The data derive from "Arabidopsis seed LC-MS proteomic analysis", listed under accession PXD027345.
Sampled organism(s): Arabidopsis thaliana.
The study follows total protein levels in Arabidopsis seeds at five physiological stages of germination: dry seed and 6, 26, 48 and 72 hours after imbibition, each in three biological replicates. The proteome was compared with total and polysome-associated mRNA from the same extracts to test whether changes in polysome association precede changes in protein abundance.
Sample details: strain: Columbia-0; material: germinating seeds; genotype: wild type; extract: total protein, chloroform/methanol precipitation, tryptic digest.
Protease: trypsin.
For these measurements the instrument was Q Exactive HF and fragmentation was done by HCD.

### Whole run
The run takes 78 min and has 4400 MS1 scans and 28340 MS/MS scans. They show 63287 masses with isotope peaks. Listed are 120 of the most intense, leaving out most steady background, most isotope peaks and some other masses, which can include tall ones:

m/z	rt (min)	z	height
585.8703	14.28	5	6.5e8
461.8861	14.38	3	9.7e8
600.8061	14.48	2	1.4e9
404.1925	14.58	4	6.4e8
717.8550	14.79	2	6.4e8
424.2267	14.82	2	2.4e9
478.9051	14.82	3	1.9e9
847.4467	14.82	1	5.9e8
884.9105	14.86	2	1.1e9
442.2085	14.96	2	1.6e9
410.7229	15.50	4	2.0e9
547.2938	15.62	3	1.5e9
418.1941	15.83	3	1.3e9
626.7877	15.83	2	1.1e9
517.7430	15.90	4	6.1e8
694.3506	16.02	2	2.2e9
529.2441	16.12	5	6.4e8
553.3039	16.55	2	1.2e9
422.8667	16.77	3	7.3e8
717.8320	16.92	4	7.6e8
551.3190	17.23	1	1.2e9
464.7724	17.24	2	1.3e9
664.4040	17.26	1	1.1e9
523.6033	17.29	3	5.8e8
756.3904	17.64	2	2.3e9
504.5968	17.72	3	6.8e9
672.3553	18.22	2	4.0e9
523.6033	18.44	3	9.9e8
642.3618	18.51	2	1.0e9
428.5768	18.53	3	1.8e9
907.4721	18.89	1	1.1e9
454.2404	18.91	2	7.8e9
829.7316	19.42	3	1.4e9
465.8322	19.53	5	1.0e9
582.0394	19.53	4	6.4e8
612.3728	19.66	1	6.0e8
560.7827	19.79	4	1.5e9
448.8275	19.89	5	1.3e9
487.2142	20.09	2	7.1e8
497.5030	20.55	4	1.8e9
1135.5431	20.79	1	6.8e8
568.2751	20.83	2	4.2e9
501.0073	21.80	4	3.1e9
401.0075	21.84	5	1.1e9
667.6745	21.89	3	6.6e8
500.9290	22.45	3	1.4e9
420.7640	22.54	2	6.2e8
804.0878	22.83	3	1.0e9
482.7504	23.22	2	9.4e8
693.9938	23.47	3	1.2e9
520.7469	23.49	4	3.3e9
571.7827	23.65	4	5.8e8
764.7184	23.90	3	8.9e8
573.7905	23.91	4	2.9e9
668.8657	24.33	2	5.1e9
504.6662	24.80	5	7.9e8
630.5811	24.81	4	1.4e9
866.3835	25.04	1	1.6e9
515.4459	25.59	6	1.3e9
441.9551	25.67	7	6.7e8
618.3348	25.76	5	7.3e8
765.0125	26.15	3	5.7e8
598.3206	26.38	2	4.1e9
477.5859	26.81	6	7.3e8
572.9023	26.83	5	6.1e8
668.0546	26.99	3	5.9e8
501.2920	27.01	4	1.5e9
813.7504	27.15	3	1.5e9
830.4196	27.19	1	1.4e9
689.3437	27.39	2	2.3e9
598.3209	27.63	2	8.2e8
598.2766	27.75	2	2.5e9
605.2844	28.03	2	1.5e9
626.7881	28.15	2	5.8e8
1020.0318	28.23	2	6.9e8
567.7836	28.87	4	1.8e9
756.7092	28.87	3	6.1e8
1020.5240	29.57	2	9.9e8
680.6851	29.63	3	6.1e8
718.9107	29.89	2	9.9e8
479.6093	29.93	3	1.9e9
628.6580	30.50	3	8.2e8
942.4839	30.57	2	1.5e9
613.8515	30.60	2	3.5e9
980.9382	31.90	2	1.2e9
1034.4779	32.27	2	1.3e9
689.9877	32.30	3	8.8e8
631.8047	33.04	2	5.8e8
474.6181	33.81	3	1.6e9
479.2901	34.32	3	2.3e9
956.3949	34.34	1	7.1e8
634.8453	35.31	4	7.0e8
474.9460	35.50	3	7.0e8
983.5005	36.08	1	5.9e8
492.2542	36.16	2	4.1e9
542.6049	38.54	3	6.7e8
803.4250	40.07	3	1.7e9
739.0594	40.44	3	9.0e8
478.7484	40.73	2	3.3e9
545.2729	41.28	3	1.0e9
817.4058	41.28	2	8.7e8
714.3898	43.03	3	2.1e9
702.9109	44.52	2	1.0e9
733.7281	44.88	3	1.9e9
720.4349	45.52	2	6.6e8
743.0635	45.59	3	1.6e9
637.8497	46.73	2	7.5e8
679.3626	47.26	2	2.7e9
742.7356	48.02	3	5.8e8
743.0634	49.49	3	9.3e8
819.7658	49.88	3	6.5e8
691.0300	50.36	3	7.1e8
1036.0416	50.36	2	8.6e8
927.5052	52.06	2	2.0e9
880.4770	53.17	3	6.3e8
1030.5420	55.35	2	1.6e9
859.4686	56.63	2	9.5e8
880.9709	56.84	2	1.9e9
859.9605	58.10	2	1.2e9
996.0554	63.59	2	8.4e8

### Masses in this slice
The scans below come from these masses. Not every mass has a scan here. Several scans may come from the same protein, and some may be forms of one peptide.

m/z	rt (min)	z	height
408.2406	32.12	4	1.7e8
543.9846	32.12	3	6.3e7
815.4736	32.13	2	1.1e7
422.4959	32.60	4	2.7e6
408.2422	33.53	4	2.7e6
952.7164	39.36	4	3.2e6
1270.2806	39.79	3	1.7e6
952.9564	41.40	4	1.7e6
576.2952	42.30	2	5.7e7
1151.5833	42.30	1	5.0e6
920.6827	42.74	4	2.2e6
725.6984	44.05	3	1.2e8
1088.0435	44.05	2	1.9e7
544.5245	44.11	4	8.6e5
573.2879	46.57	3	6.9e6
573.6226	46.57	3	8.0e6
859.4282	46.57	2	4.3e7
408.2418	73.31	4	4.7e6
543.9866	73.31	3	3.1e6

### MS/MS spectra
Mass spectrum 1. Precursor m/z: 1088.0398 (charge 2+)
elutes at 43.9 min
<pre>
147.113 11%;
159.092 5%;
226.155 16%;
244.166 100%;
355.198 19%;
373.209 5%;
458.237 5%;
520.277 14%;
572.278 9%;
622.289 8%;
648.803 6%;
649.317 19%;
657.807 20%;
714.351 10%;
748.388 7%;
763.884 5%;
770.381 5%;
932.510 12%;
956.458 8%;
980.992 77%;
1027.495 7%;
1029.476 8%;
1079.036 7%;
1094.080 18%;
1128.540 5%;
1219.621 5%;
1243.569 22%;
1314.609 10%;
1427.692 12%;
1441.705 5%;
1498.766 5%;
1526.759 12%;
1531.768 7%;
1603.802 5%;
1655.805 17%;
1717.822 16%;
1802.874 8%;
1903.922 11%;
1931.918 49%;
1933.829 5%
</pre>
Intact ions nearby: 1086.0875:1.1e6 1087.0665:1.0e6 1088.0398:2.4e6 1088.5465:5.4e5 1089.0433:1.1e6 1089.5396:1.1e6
Likeliest peptide: VDSRNPTWATDALVEFEPK
Estimated confidence: 99%
Protein: Beta-glucosidase 19 (BGLU19, Q9LIF9)
Fragment matches: y1 at 147.113, immonium W at 159.092, y2-H2O at 226.155, y2 at 244.166, y3-H2O at 355.198, y3 at 373.209, b4 at 458.237, y4 at 520.277, b5 at 572.278, b11++ at 622.289, b12-H2O++ at 648.803, y5 at 649.317, b12++ at 657.807, b13++ at 714.351, y6 at 748.388, b14++ at 763.884, b7 at 770.381, y8 at 932.510, b8 at 956.458, y17++ at 980.992, b9 at 1027.495, precursor-H2O++ at 1079.036, b10 at 1128.540, y11 at 1219.621, b11 at 1243.569, b12 at 1314.609, b13 at 1427.692, a14 at 1498.766, b14 at 1526.759, y14 at 1603.802, b15 at 1655.805, b16 at 1802.874, a17 at 1903.922, b17 at 1931.918

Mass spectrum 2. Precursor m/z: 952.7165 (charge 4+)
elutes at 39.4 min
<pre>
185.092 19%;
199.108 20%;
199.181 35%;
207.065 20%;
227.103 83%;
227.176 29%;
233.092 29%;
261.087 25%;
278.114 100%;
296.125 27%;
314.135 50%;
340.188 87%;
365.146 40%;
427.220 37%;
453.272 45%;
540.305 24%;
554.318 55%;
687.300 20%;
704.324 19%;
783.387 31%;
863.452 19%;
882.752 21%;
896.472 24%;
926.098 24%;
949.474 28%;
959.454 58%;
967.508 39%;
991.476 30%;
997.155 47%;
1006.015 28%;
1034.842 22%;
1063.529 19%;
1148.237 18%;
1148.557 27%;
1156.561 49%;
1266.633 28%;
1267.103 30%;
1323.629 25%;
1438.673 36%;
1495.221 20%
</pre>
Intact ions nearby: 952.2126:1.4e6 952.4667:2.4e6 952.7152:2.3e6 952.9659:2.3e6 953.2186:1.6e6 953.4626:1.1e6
Likeliest peptide: YNSPEIIITENGYGEDLGDKDTDLSVALNDHNRK with an M+2 precursor
Estimated confidence: 90%
Protein: Beta-glucosidase 19 (BGLU19, Q9LIF9)
Fragment matches: internal-SP at 185.092, internal-PE-CO at 199.108, internal-II-CO at 199.181, internal-PE at 227.103, internal-II at 227.176, b2-NH3 at 261.087, b2 at 278.114, internal-SPE-H2O at 296.125, internal-SPE at 314.135, internal-PEI at 340.188, b3 at 365.146, internal-SPEI at 427.220, internal-PEII at 453.272, y4 at 554.318, b6-NH3 at 687.300, b6 at 704.324, y6 at 783.387, y15++ at 863.452, y24+++ at 882.752, y7 at 896.472, y17++ at 949.474, y26+++ at 959.454, y8 at 967.508, y18++ at 1006.015, y28+++ at 1034.842, y19++ at 1063.529, y21++ at 1156.561, y24++ at 1323.629, y26++ at 1438.673, y27++ at 1495.221

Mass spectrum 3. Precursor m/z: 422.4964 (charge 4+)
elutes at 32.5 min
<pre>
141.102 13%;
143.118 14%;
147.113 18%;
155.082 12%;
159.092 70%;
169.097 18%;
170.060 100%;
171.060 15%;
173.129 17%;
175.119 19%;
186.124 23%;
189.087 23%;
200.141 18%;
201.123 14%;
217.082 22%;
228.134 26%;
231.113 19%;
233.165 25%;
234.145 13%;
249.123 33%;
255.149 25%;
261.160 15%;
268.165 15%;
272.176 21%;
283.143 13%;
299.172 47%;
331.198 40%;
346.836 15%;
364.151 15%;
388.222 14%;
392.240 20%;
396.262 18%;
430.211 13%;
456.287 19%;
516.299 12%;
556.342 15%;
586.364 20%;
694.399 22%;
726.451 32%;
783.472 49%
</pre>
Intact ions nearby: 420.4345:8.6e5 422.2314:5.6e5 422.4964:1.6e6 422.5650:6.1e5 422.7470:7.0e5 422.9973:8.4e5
Likeliest peptide: WLSEFLKPGLK(+57.02)PSK
Estimated confidence: 70%
Protein: Beta-glucosidase 19 (BGLU19, Q9LIF9), if the peptide is right
Fragment matches: y1 at 147.113, immonium W at 159.092, y2 at 234.145, internal-PGL at 268.165, a2 at 272.176, y3 at 331.198, internal-SEF at 364.151, y7++ at 392.240, internal-LK(+57.02)P at 396.262, y8++ at 456.287, y10++ at 586.364, y12++ at 694.399, y7 at 783.472

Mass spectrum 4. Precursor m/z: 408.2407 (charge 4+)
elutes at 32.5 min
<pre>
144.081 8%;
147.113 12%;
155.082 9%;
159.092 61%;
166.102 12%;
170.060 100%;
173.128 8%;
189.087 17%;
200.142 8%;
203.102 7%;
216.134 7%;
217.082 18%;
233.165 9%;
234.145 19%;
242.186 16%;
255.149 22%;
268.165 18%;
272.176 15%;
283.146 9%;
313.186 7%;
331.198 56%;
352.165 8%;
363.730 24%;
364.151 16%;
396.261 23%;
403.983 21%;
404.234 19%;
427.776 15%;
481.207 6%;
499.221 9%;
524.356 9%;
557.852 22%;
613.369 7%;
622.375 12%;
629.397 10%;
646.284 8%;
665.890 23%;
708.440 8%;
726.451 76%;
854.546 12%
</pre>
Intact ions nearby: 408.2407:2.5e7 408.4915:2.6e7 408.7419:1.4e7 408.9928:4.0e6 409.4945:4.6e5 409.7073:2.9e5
Likeliest peptide: WLSEFLKPGLKPSK
Estimated confidence: 99%
Protein: Beta-glucosidase 19 (BGLU19, Q9LIF9)
Fragment matches: y1 at 147.113, internal-PG at 155.082, immonium W at 159.092, y3++ at 166.102, internal-SE-CO at 189.087, y2-H2O at 216.134, internal-SE at 217.082, y2 at 234.145, internal-LK at 242.186, internal-PGL at 268.165, a2 at 272.176, y3-H2O at 313.186, y3 at 331.198, y7++ at 363.730, internal-SEF at 364.151, internal-LKPG at 396.261, precursor-NH3++++ at 403.983, precursor-NH3++++ iso1 at 404.234, y8++ at 427.776, y10++ at 557.852, y11-H2O++ at 613.369, y11++ at 622.375, y6 at 629.397, y12++ at 665.890, y7-H2O at 708.440, y7 at 726.451, y8 at 854.546

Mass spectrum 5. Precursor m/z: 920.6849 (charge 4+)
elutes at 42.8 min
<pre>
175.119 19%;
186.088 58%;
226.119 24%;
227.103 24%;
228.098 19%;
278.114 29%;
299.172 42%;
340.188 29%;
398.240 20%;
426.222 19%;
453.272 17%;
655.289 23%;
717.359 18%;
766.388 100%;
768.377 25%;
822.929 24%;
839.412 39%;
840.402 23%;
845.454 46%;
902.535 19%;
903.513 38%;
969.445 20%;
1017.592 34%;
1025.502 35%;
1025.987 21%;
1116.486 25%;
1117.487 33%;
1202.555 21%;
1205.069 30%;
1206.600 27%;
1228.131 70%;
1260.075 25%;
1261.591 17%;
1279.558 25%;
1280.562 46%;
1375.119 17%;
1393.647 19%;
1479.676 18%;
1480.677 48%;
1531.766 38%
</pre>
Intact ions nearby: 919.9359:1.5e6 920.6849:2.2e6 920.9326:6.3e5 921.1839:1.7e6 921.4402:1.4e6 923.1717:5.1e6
Likeliest peptide: YNSPEIIITEN(+0.98)GYGEDLGDKDTDLSVALNDHNR with an M+1 precursor
Estimated confidence: 85%
Protein: Beta-glucosidase 19 (BGLU19, Q9LIF9)
Fragment matches: y1 at 175.119, b2 at 278.114, internal-ALN at 299.172, internal-PEI at 340.188, internal-VALN at 398.240, y3 at 426.222, internal-PEII at 453.272, y5 at 655.289, y6 at 768.377, y7 at 839.412, y9 at 1025.502, y22++ at 1202.555, y23++ at 1260.075, y25++ at 1375.119, y27-NH3++ at 1479.676

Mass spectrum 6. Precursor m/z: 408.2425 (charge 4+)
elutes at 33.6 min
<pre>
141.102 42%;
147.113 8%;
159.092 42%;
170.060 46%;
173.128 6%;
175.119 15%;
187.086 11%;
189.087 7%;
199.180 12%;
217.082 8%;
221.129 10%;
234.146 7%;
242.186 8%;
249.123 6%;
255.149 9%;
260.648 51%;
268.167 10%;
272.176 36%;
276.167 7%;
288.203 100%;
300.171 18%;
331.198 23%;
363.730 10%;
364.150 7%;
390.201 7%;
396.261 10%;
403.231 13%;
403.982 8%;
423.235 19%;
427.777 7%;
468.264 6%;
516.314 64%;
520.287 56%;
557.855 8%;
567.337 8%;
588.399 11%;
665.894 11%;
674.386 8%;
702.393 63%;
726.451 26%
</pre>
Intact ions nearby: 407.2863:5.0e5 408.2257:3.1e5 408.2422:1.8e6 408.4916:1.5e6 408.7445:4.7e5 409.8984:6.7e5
Same precursor as scan 4. The peaks in common include scan 4's y1, y2, y3, y7, y7++, y8++, y10++ and y12++.
Likeliest peptide: WLSEFLKPGLKPSK
Estimated confidence: 98%
Protein: Beta-glucosidase 19 (BGLU19, Q9LIF9)
Fragment matches: y1 at 147.113, immonium W at 159.092, y2 at 234.146, internal-PGL at 268.167, a2 at 272.176, b2 at 300.171, y3 at 331.198, y7++ at 363.730, internal-SEF at 364.150, internal-EFL at 390.201, internal-LKPG at 396.261, precursor-NH3++++ at 403.982, y8++ at 427.777, y10++ at 557.855, y12++ at 665.894, y7 at 726.451

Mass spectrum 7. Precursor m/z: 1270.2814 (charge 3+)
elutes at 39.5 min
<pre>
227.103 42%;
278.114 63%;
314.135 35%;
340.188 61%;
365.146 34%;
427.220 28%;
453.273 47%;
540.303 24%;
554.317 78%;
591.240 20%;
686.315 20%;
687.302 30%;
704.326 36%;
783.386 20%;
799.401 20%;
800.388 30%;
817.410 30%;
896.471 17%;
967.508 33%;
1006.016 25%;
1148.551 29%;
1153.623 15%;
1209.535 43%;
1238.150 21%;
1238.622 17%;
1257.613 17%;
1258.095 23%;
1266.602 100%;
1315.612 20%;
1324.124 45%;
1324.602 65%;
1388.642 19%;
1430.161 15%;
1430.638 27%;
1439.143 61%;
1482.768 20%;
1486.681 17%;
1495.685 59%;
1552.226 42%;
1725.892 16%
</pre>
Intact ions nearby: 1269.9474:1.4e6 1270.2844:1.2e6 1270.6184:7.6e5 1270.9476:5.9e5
Likeliest peptide: YNSPEIIITEN(+0.98)GYGEDLGDKDTDLSVALNDHNRK with an M+2 precursor
Estimated confidence: 90%
Protein: Beta-glucosidase 19 (BGLU19, Q9LIF9)
Fragment matches: internal-PE at 227.103, b2 at 278.114, internal-SPE at 314.135, internal-PEI at 340.188, b3 at 365.146, internal-SPEI at 427.220, internal-PEII at 453.273, y4 at 554.317, b5 at 591.240, b6-H2O at 686.315, b6-NH3 at 687.302, b6 at 704.326, y6 at 783.386, y14++ at 799.401, b7-NH3 at 800.388, b7 at 817.410, y7 at 896.471, y8 at 967.508, y18++ at 1006.016, b11-H2O at 1257.613, y23-NH3++ at 1258.095, y23++ at 1266.602, b12-NH3 at 1315.612, y24++ at 1324.124, y25++ at 1388.642, y26-H2O++ at 1430.161, y26-NH3++ at 1430.638, y13 at 1482.768, b13 at 1495.685, y15 at 1725.892

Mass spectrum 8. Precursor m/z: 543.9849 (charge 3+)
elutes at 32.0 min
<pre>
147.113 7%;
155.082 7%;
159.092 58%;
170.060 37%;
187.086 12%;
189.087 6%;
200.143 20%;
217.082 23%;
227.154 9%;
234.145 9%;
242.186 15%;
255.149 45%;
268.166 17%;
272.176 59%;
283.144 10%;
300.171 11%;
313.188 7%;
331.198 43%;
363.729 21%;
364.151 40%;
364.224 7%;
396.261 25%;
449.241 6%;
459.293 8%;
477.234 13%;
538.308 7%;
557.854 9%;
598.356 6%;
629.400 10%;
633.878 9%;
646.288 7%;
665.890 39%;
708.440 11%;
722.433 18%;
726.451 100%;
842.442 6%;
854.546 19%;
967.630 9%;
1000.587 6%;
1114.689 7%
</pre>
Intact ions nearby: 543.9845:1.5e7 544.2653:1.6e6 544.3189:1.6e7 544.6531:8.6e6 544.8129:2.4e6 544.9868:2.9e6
Same neutral mass as scan 4, in a different charge state and at about the same time. Recurring here: that scan's y2, y3, y6, y7, y7++, y8, y10++ and y12++.
Likeliest peptide: WLSEFLKPGLKPSK
Estimated confidence: 99%
Protein: Beta-glucosidase 19 (BGLU19, Q9LIF9)
Fragment matches: y1 at 147.113, internal-PG at 155.082, immonium W at 159.092, internal-SE-CO at 189.087, internal-SE at 217.082, y2 at 234.145, internal-LK at 242.186, internal-PGL at 268.166, a2 at 272.176, b2 at 300.171, y3-H2O at 313.188, y3 at 331.198, y7++ at 363.729, internal-SEF at 364.151, internal-LKPG at 396.261, y4 at 459.293, internal-LSEF at 477.234, precursor-NH3+++ at 538.308, y10++ at 557.854, y6 at 629.400, y12++ at 665.890, y7-H2O at 708.440, y13++ at 722.433, y7 at 726.451, y8 at 854.546, y9 at 967.630, y10 at 1114.689

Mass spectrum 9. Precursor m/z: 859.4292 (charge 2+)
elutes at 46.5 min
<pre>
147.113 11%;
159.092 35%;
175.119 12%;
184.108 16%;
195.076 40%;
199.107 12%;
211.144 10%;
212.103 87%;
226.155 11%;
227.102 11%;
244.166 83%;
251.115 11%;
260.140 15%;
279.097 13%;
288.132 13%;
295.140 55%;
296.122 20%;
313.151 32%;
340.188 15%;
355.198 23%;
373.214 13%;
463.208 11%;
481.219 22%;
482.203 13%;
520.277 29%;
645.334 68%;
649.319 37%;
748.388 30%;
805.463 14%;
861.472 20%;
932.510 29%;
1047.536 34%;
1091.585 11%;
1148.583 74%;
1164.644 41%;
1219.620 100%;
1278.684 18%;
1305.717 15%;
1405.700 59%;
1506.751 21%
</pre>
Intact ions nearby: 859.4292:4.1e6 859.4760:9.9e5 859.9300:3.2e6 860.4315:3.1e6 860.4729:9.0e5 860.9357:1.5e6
Against scan 1, the neutral mass is about 457.22 Da lighter. Recurring here: scan 1's y1, y2, y4, y5, y6, y8 and y11. Shifted by that mass: scan 1's b7 to 313.151 (b3 here).
Likeliest peptide: NPTWATDALVEFEPK
Estimated confidence: 99%
Protein: Beta-glucosidase 19 (BGLU19, Q9LIF9)
Fragment matches: y1 at 147.113, immonium W at 159.092, a2 at 184.108, b2-NH3 at 195.076, internal-PT at 199.107, b2 at 212.103, y2-H2O at 226.155, internal-EP at 227.102, y2 at 244.166, internal-TW-CO at 260.140, internal-TW at 288.132, b3-H2O at 295.140, b3-NH3 at 296.122, b3 at 313.151, y3-H2O at 355.198, b4-H2O at 481.219, b4-NH3 at 482.203, y4 at 520.277, y5 at 649.319, y6 at 748.388, y7 at 861.472, y8 at 932.510, y9 at 1047.536, y10 at 1148.583, y11 at 1219.620, y12 at 1405.700, y13 at 1506.751

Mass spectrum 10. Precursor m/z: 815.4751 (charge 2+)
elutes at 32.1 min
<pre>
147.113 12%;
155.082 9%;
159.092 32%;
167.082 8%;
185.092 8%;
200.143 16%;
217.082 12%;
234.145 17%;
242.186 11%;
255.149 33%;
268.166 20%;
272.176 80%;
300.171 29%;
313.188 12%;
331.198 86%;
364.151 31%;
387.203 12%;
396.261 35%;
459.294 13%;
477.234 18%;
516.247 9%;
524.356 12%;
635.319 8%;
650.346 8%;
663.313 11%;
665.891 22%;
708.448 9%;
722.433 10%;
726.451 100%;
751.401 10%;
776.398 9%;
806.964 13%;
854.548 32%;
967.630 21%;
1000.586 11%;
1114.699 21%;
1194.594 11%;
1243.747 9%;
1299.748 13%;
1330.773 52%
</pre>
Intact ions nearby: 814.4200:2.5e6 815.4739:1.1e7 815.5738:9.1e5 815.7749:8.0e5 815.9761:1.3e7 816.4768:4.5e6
Same neutral mass as scan 4, at another charge and at about the same time. Recurring here: scan 4's y1, y2, y3, y7, y8 and y12++.
Likeliest peptide: WLSEFLKPGLKPSK
Estimated confidence: 99%
Protein: Beta-glucosidase 19 (BGLU19, Q9LIF9)
Fragment matches: y1 at 147.113, internal-PG at 155.082, immonium W at 159.092, internal-PS-H2O at 167.082, internal-PS at 185.092, internal-SE at 217.082, y2 at 234.145, internal-LK at 242.186, internal-PGL at 268.166, a2 at 272.176, b2 at 300.171, y3-H2O at 313.188, y3 at 331.198, internal-SEF at 364.151, b3 at 387.203, internal-LKPG at 396.261, y4 at 459.294, internal-LSEF at 477.234, b4 at 516.247, a5 at 635.319, b5 at 663.313, y12++ at 665.891, y7-H2O at 708.448, y13++ at 722.433, y7 at 726.451, b6 at 776.398, precursor-NH3++ at 806.964, y8 at 854.548, y9 at 967.630, y10 at 1114.699, y11 at 1243.747, b11 at 1299.748, y12 at 1330.773

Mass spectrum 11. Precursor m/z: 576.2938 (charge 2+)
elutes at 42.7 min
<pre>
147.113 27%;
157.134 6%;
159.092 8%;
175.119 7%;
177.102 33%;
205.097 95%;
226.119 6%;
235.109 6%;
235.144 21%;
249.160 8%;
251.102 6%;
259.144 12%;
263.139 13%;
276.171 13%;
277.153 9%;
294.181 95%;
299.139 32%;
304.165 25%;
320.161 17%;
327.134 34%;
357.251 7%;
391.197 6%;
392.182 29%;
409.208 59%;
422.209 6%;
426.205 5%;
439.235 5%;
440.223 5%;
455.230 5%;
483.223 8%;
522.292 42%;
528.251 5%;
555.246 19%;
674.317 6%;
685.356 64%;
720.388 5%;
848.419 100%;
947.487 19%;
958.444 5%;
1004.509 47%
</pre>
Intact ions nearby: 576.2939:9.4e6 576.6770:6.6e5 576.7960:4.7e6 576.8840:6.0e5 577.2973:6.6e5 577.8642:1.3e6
Likeliest peptide: FGVYYIDFK
Estimated confidence: 99%
Protein: Beta-glucosidase 19 (BGLU19, Q9LIF9)
Fragment matches: y1 at 147.113, a2 at 177.102, b2 at 205.097, internal-VY-CO at 235.144, internal-VY at 263.139, a3 at 276.171, y2-NH3 at 277.153, y2 at 294.181, internal-YY-CO at 299.139, b3 at 304.165, internal-GVY at 320.161, internal-YY at 327.134, y3-H2O at 391.197, y3-NH3 at 392.182, y3 at 409.208, internal-VYY at 426.205, internal-GVYY at 483.223, y4 at 522.292, internal-YYID at 555.246, y5 at 685.356, y6 at 848.419, y7 at 947.487, y8 at 1004.509

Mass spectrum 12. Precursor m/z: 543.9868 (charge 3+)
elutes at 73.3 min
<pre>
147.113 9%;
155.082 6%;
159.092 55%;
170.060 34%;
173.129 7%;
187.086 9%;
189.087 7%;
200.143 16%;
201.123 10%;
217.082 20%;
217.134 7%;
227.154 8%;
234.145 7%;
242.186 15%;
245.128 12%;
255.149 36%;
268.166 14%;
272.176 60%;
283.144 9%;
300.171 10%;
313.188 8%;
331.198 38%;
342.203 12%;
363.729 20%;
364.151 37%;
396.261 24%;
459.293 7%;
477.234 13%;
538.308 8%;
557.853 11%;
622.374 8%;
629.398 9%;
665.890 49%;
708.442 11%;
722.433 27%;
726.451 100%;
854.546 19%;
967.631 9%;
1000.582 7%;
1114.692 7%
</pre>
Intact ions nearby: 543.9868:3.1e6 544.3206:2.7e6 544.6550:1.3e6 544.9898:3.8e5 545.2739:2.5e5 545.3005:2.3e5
The same neutral mass as scan 6, in a different charge state, but 40 min later. The peaks in common include scan 6's b2, y1, y2, y3, y7, y7++, y10++ and y12++.
Likeliest peptide: WLSEFLKPGLKPSK
Estimated confidence: 99%
Protein: Beta-glucosidase 19 (BGLU19, Q9LIF9)
Fragment matches: y1 at 147.113, internal-PG at 155.082, immonium W at 159.092, internal-LS-CO at 173.129, internal-SE-CO at 189.087, internal-LS at 201.123, internal-SE at 217.082, y2 at 234.145, internal-LK at 242.186, internal-PGL at 268.166, a2 at 272.176, b2 at 300.171, y3-H2O at 313.188, y3 at 331.198, y7++ at 363.729, internal-SEF at 364.151, internal-LKPG at 396.261, y4 at 459.293, internal-LSEF at 477.234, precursor-NH3+++ at 538.308, y10++ at 557.853, y11++ at 622.374, y6 at 629.398, y12++ at 665.890, y7-H2O at 708.442, y13++ at 722.433, y7 at 726.451, y8 at 854.546, y9 at 967.631, y10 at 1114.692

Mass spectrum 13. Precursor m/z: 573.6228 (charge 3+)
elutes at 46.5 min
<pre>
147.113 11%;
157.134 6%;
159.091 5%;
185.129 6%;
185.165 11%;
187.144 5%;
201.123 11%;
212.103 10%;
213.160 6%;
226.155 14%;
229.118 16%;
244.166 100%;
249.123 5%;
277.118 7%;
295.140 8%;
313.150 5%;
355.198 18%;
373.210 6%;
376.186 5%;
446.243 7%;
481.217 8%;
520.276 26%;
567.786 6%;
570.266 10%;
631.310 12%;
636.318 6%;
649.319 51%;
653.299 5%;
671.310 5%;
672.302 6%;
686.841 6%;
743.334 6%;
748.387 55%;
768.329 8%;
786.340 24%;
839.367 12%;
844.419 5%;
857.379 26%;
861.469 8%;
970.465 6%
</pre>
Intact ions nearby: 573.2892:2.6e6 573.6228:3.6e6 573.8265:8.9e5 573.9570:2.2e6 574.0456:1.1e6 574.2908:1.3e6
Likeliest peptide: NPTWATDALVEFEPK with an M+1 precursor
Estimated confidence: 90%
Close rivals: PNTWATDALVEFEPK with an M+1 precursor [5%]
Protein: Beta-glucosidase 19 (BGLU19, Q9LIF9)
Fragment matches for the first candidate: y1 at 147.113, internal-AL-CO at 157.134, immonium W at 159.091, internal-AL at 185.129, internal-LV-CO at 185.165, internal-VE-CO at 201.123, b2 at 212.103, internal-LV at 213.160, y2-H2O at 226.155, internal-VE at 229.118, y2 at 244.166, internal-EF-CO at 249.123, internal-EF at 277.118, b3-H2O at 295.140, b3 at 313.150, y3-H2O at 355.198, y3 at 373.210, internal-VEF at 376.186, b4-H2O at 481.217, y4 at 520.276, b5 at 570.266, y5-H2O at 631.310, y5 at 649.319, b6-H2O at 653.299, b6 at 671.310, internal-PTWATD at 672.302, y6 at 748.387, b7-H2O at 768.329, b7 at 786.340, b8-H2O at 839.367, b8 at 857.379, y7 at 861.469, b9 at 970.465

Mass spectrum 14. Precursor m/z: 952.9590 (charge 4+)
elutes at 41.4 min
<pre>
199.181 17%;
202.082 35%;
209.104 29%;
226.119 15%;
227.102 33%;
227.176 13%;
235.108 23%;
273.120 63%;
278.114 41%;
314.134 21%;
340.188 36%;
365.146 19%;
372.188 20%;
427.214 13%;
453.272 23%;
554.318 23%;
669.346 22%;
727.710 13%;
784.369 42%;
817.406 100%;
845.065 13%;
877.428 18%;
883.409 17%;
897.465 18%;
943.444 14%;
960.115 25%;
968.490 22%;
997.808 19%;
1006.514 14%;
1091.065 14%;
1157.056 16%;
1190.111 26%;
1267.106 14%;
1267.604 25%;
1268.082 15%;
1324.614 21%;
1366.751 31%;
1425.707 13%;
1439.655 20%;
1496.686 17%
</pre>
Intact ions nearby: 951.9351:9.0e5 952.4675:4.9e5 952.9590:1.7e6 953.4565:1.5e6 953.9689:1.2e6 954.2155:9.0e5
Likeliest peptide: YNSPEIIITENGYGEDLGDKDTDLSVALN(+0.98)DHNRK with an M+2 precursor
Estimated confidence: 90%
Protein: Beta-glucosidase 19 (BGLU19, Q9LIF9)
Fragment matches: b2 at 278.114, internal-SPE at 314.134, internal-PEI at 340.188, b3 at 365.146, internal-PEII at 453.272, y4 at 554.318, y5 at 669.346, y6 at 784.369, b7 at 817.406, y23+++ at 845.065, y7 at 897.465, y8 at 968.490, y18++ at 1006.514, y21++ at 1157.056, y23++ at 1267.106, y23++ iso1 at 1267.604

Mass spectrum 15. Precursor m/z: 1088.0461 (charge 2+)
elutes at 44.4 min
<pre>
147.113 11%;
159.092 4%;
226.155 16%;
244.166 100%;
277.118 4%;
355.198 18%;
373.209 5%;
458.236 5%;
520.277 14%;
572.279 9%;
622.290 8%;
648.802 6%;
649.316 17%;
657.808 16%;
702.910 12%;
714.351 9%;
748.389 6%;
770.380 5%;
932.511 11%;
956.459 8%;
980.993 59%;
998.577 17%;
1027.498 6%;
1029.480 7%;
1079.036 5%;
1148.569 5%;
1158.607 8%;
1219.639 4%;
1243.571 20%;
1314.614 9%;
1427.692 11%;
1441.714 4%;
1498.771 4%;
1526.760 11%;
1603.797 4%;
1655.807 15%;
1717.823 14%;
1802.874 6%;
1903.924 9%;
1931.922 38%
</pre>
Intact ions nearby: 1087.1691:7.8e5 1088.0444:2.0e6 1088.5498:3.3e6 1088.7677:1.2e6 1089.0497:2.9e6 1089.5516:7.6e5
The same precursor as scan 1. The peaks in common include that scan's y2, y3, y4, y5, y6, y8, y14 and y17++.
Likeliest peptide: VDSRNPTWATDALVEFEPK
Estimated confidence: 99%
Protein: Beta-glucosidase 19 (BGLU19, Q9LIF9)
Fragment matches: y1 at 147.113, immonium W at 159.092, y2-H2O at 226.155, y2 at 244.166, internal-EF at 277.118, y3-H2O at 355.198, y3 at 373.209, b4 at 458.236, y4 at 520.277, b5 at 572.279, b11++ at 622.290, b12-H2O++ at 648.802, y5 at 649.316, b12++ at 657.808, b13++ at 714.351, y6 at 748.389, b7 at 770.380, y8 at 932.511, b8 at 956.459, y17++ at 980.993, b9 at 1027.498, precursor-H2O++ at 1079.036, b11 at 1243.571, b12 at 1314.614, b13 at 1427.692, a14 at 1498.771, b14 at 1526.760, y14 at 1603.797, b15 at 1655.807, b16 at 1802.874, a17 at 1903.924, b17 at 1931.922

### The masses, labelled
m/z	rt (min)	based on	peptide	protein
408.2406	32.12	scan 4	WLSEFLKPGLKPSK	BGLU19
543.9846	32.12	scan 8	WLSEFLKPGLKPSK	BGLU19
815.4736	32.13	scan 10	WLSEFLKPGLKPSK	BGLU19
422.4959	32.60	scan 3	WLSEFLKPGLK(+57.02)PSK (uncertain)	BGLU19, if the peptide is right
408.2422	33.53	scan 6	WLSEFLKPGLKPSK	BGLU19
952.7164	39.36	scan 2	YNSPEIIITENGYGEDLGDKDTDLSVALNDHNRK with an M+2 precursor	BGLU19
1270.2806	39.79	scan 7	YNSPEIIITEN(+0.98)GYGEDLGDKDTDLSVALNDHNRK with an M+2 precursor	BGLU19
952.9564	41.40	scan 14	YNSPEIIITENGYGEDLGDKDTDLSVALN(+0.98)DHNRK with an M+2 precursor	BGLU19
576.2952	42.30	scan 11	FGVYYIDFK	BGLU19
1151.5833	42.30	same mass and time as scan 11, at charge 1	FGVYYIDFK	BGLU19
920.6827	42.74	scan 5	YNSPEIIITEN(+0.98)GYGEDLGDKDTDLSVALNDHNR with an M+1 precursor	BGLU19
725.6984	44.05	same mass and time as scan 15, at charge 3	VDSRNPTWATDALVEFEPK	BGLU19
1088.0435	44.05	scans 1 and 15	VDSRNPTWATDALVEFEPK	BGLU19
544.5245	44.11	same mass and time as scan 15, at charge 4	VDSRNPTWATDALVEFEPK	BGLU19
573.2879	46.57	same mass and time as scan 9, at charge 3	NPTWATDALVEFEPK	BGLU19
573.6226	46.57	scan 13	NPTWATDALVEFEPK with an M+1 precursor	BGLU19
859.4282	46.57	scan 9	NPTWATDALVEFEPK	BGLU19
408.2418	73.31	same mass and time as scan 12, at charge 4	WLSEFLKPGLKPSK	BGLU19
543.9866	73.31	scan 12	WLSEFLKPGLKPSK	BGLU19

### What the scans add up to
- Scans 1, 2, 4, 5, 6, 7, 8, 9, 10, 11, 12, 13, 14 and 15: 6 peptides of Beta-glucosidase 19 (BGLU19, Q9LIF9). These scans cover residues 356-374, 409-442, 485-493 and 506-519 of its 527 residues. Scan 3 may belong here too.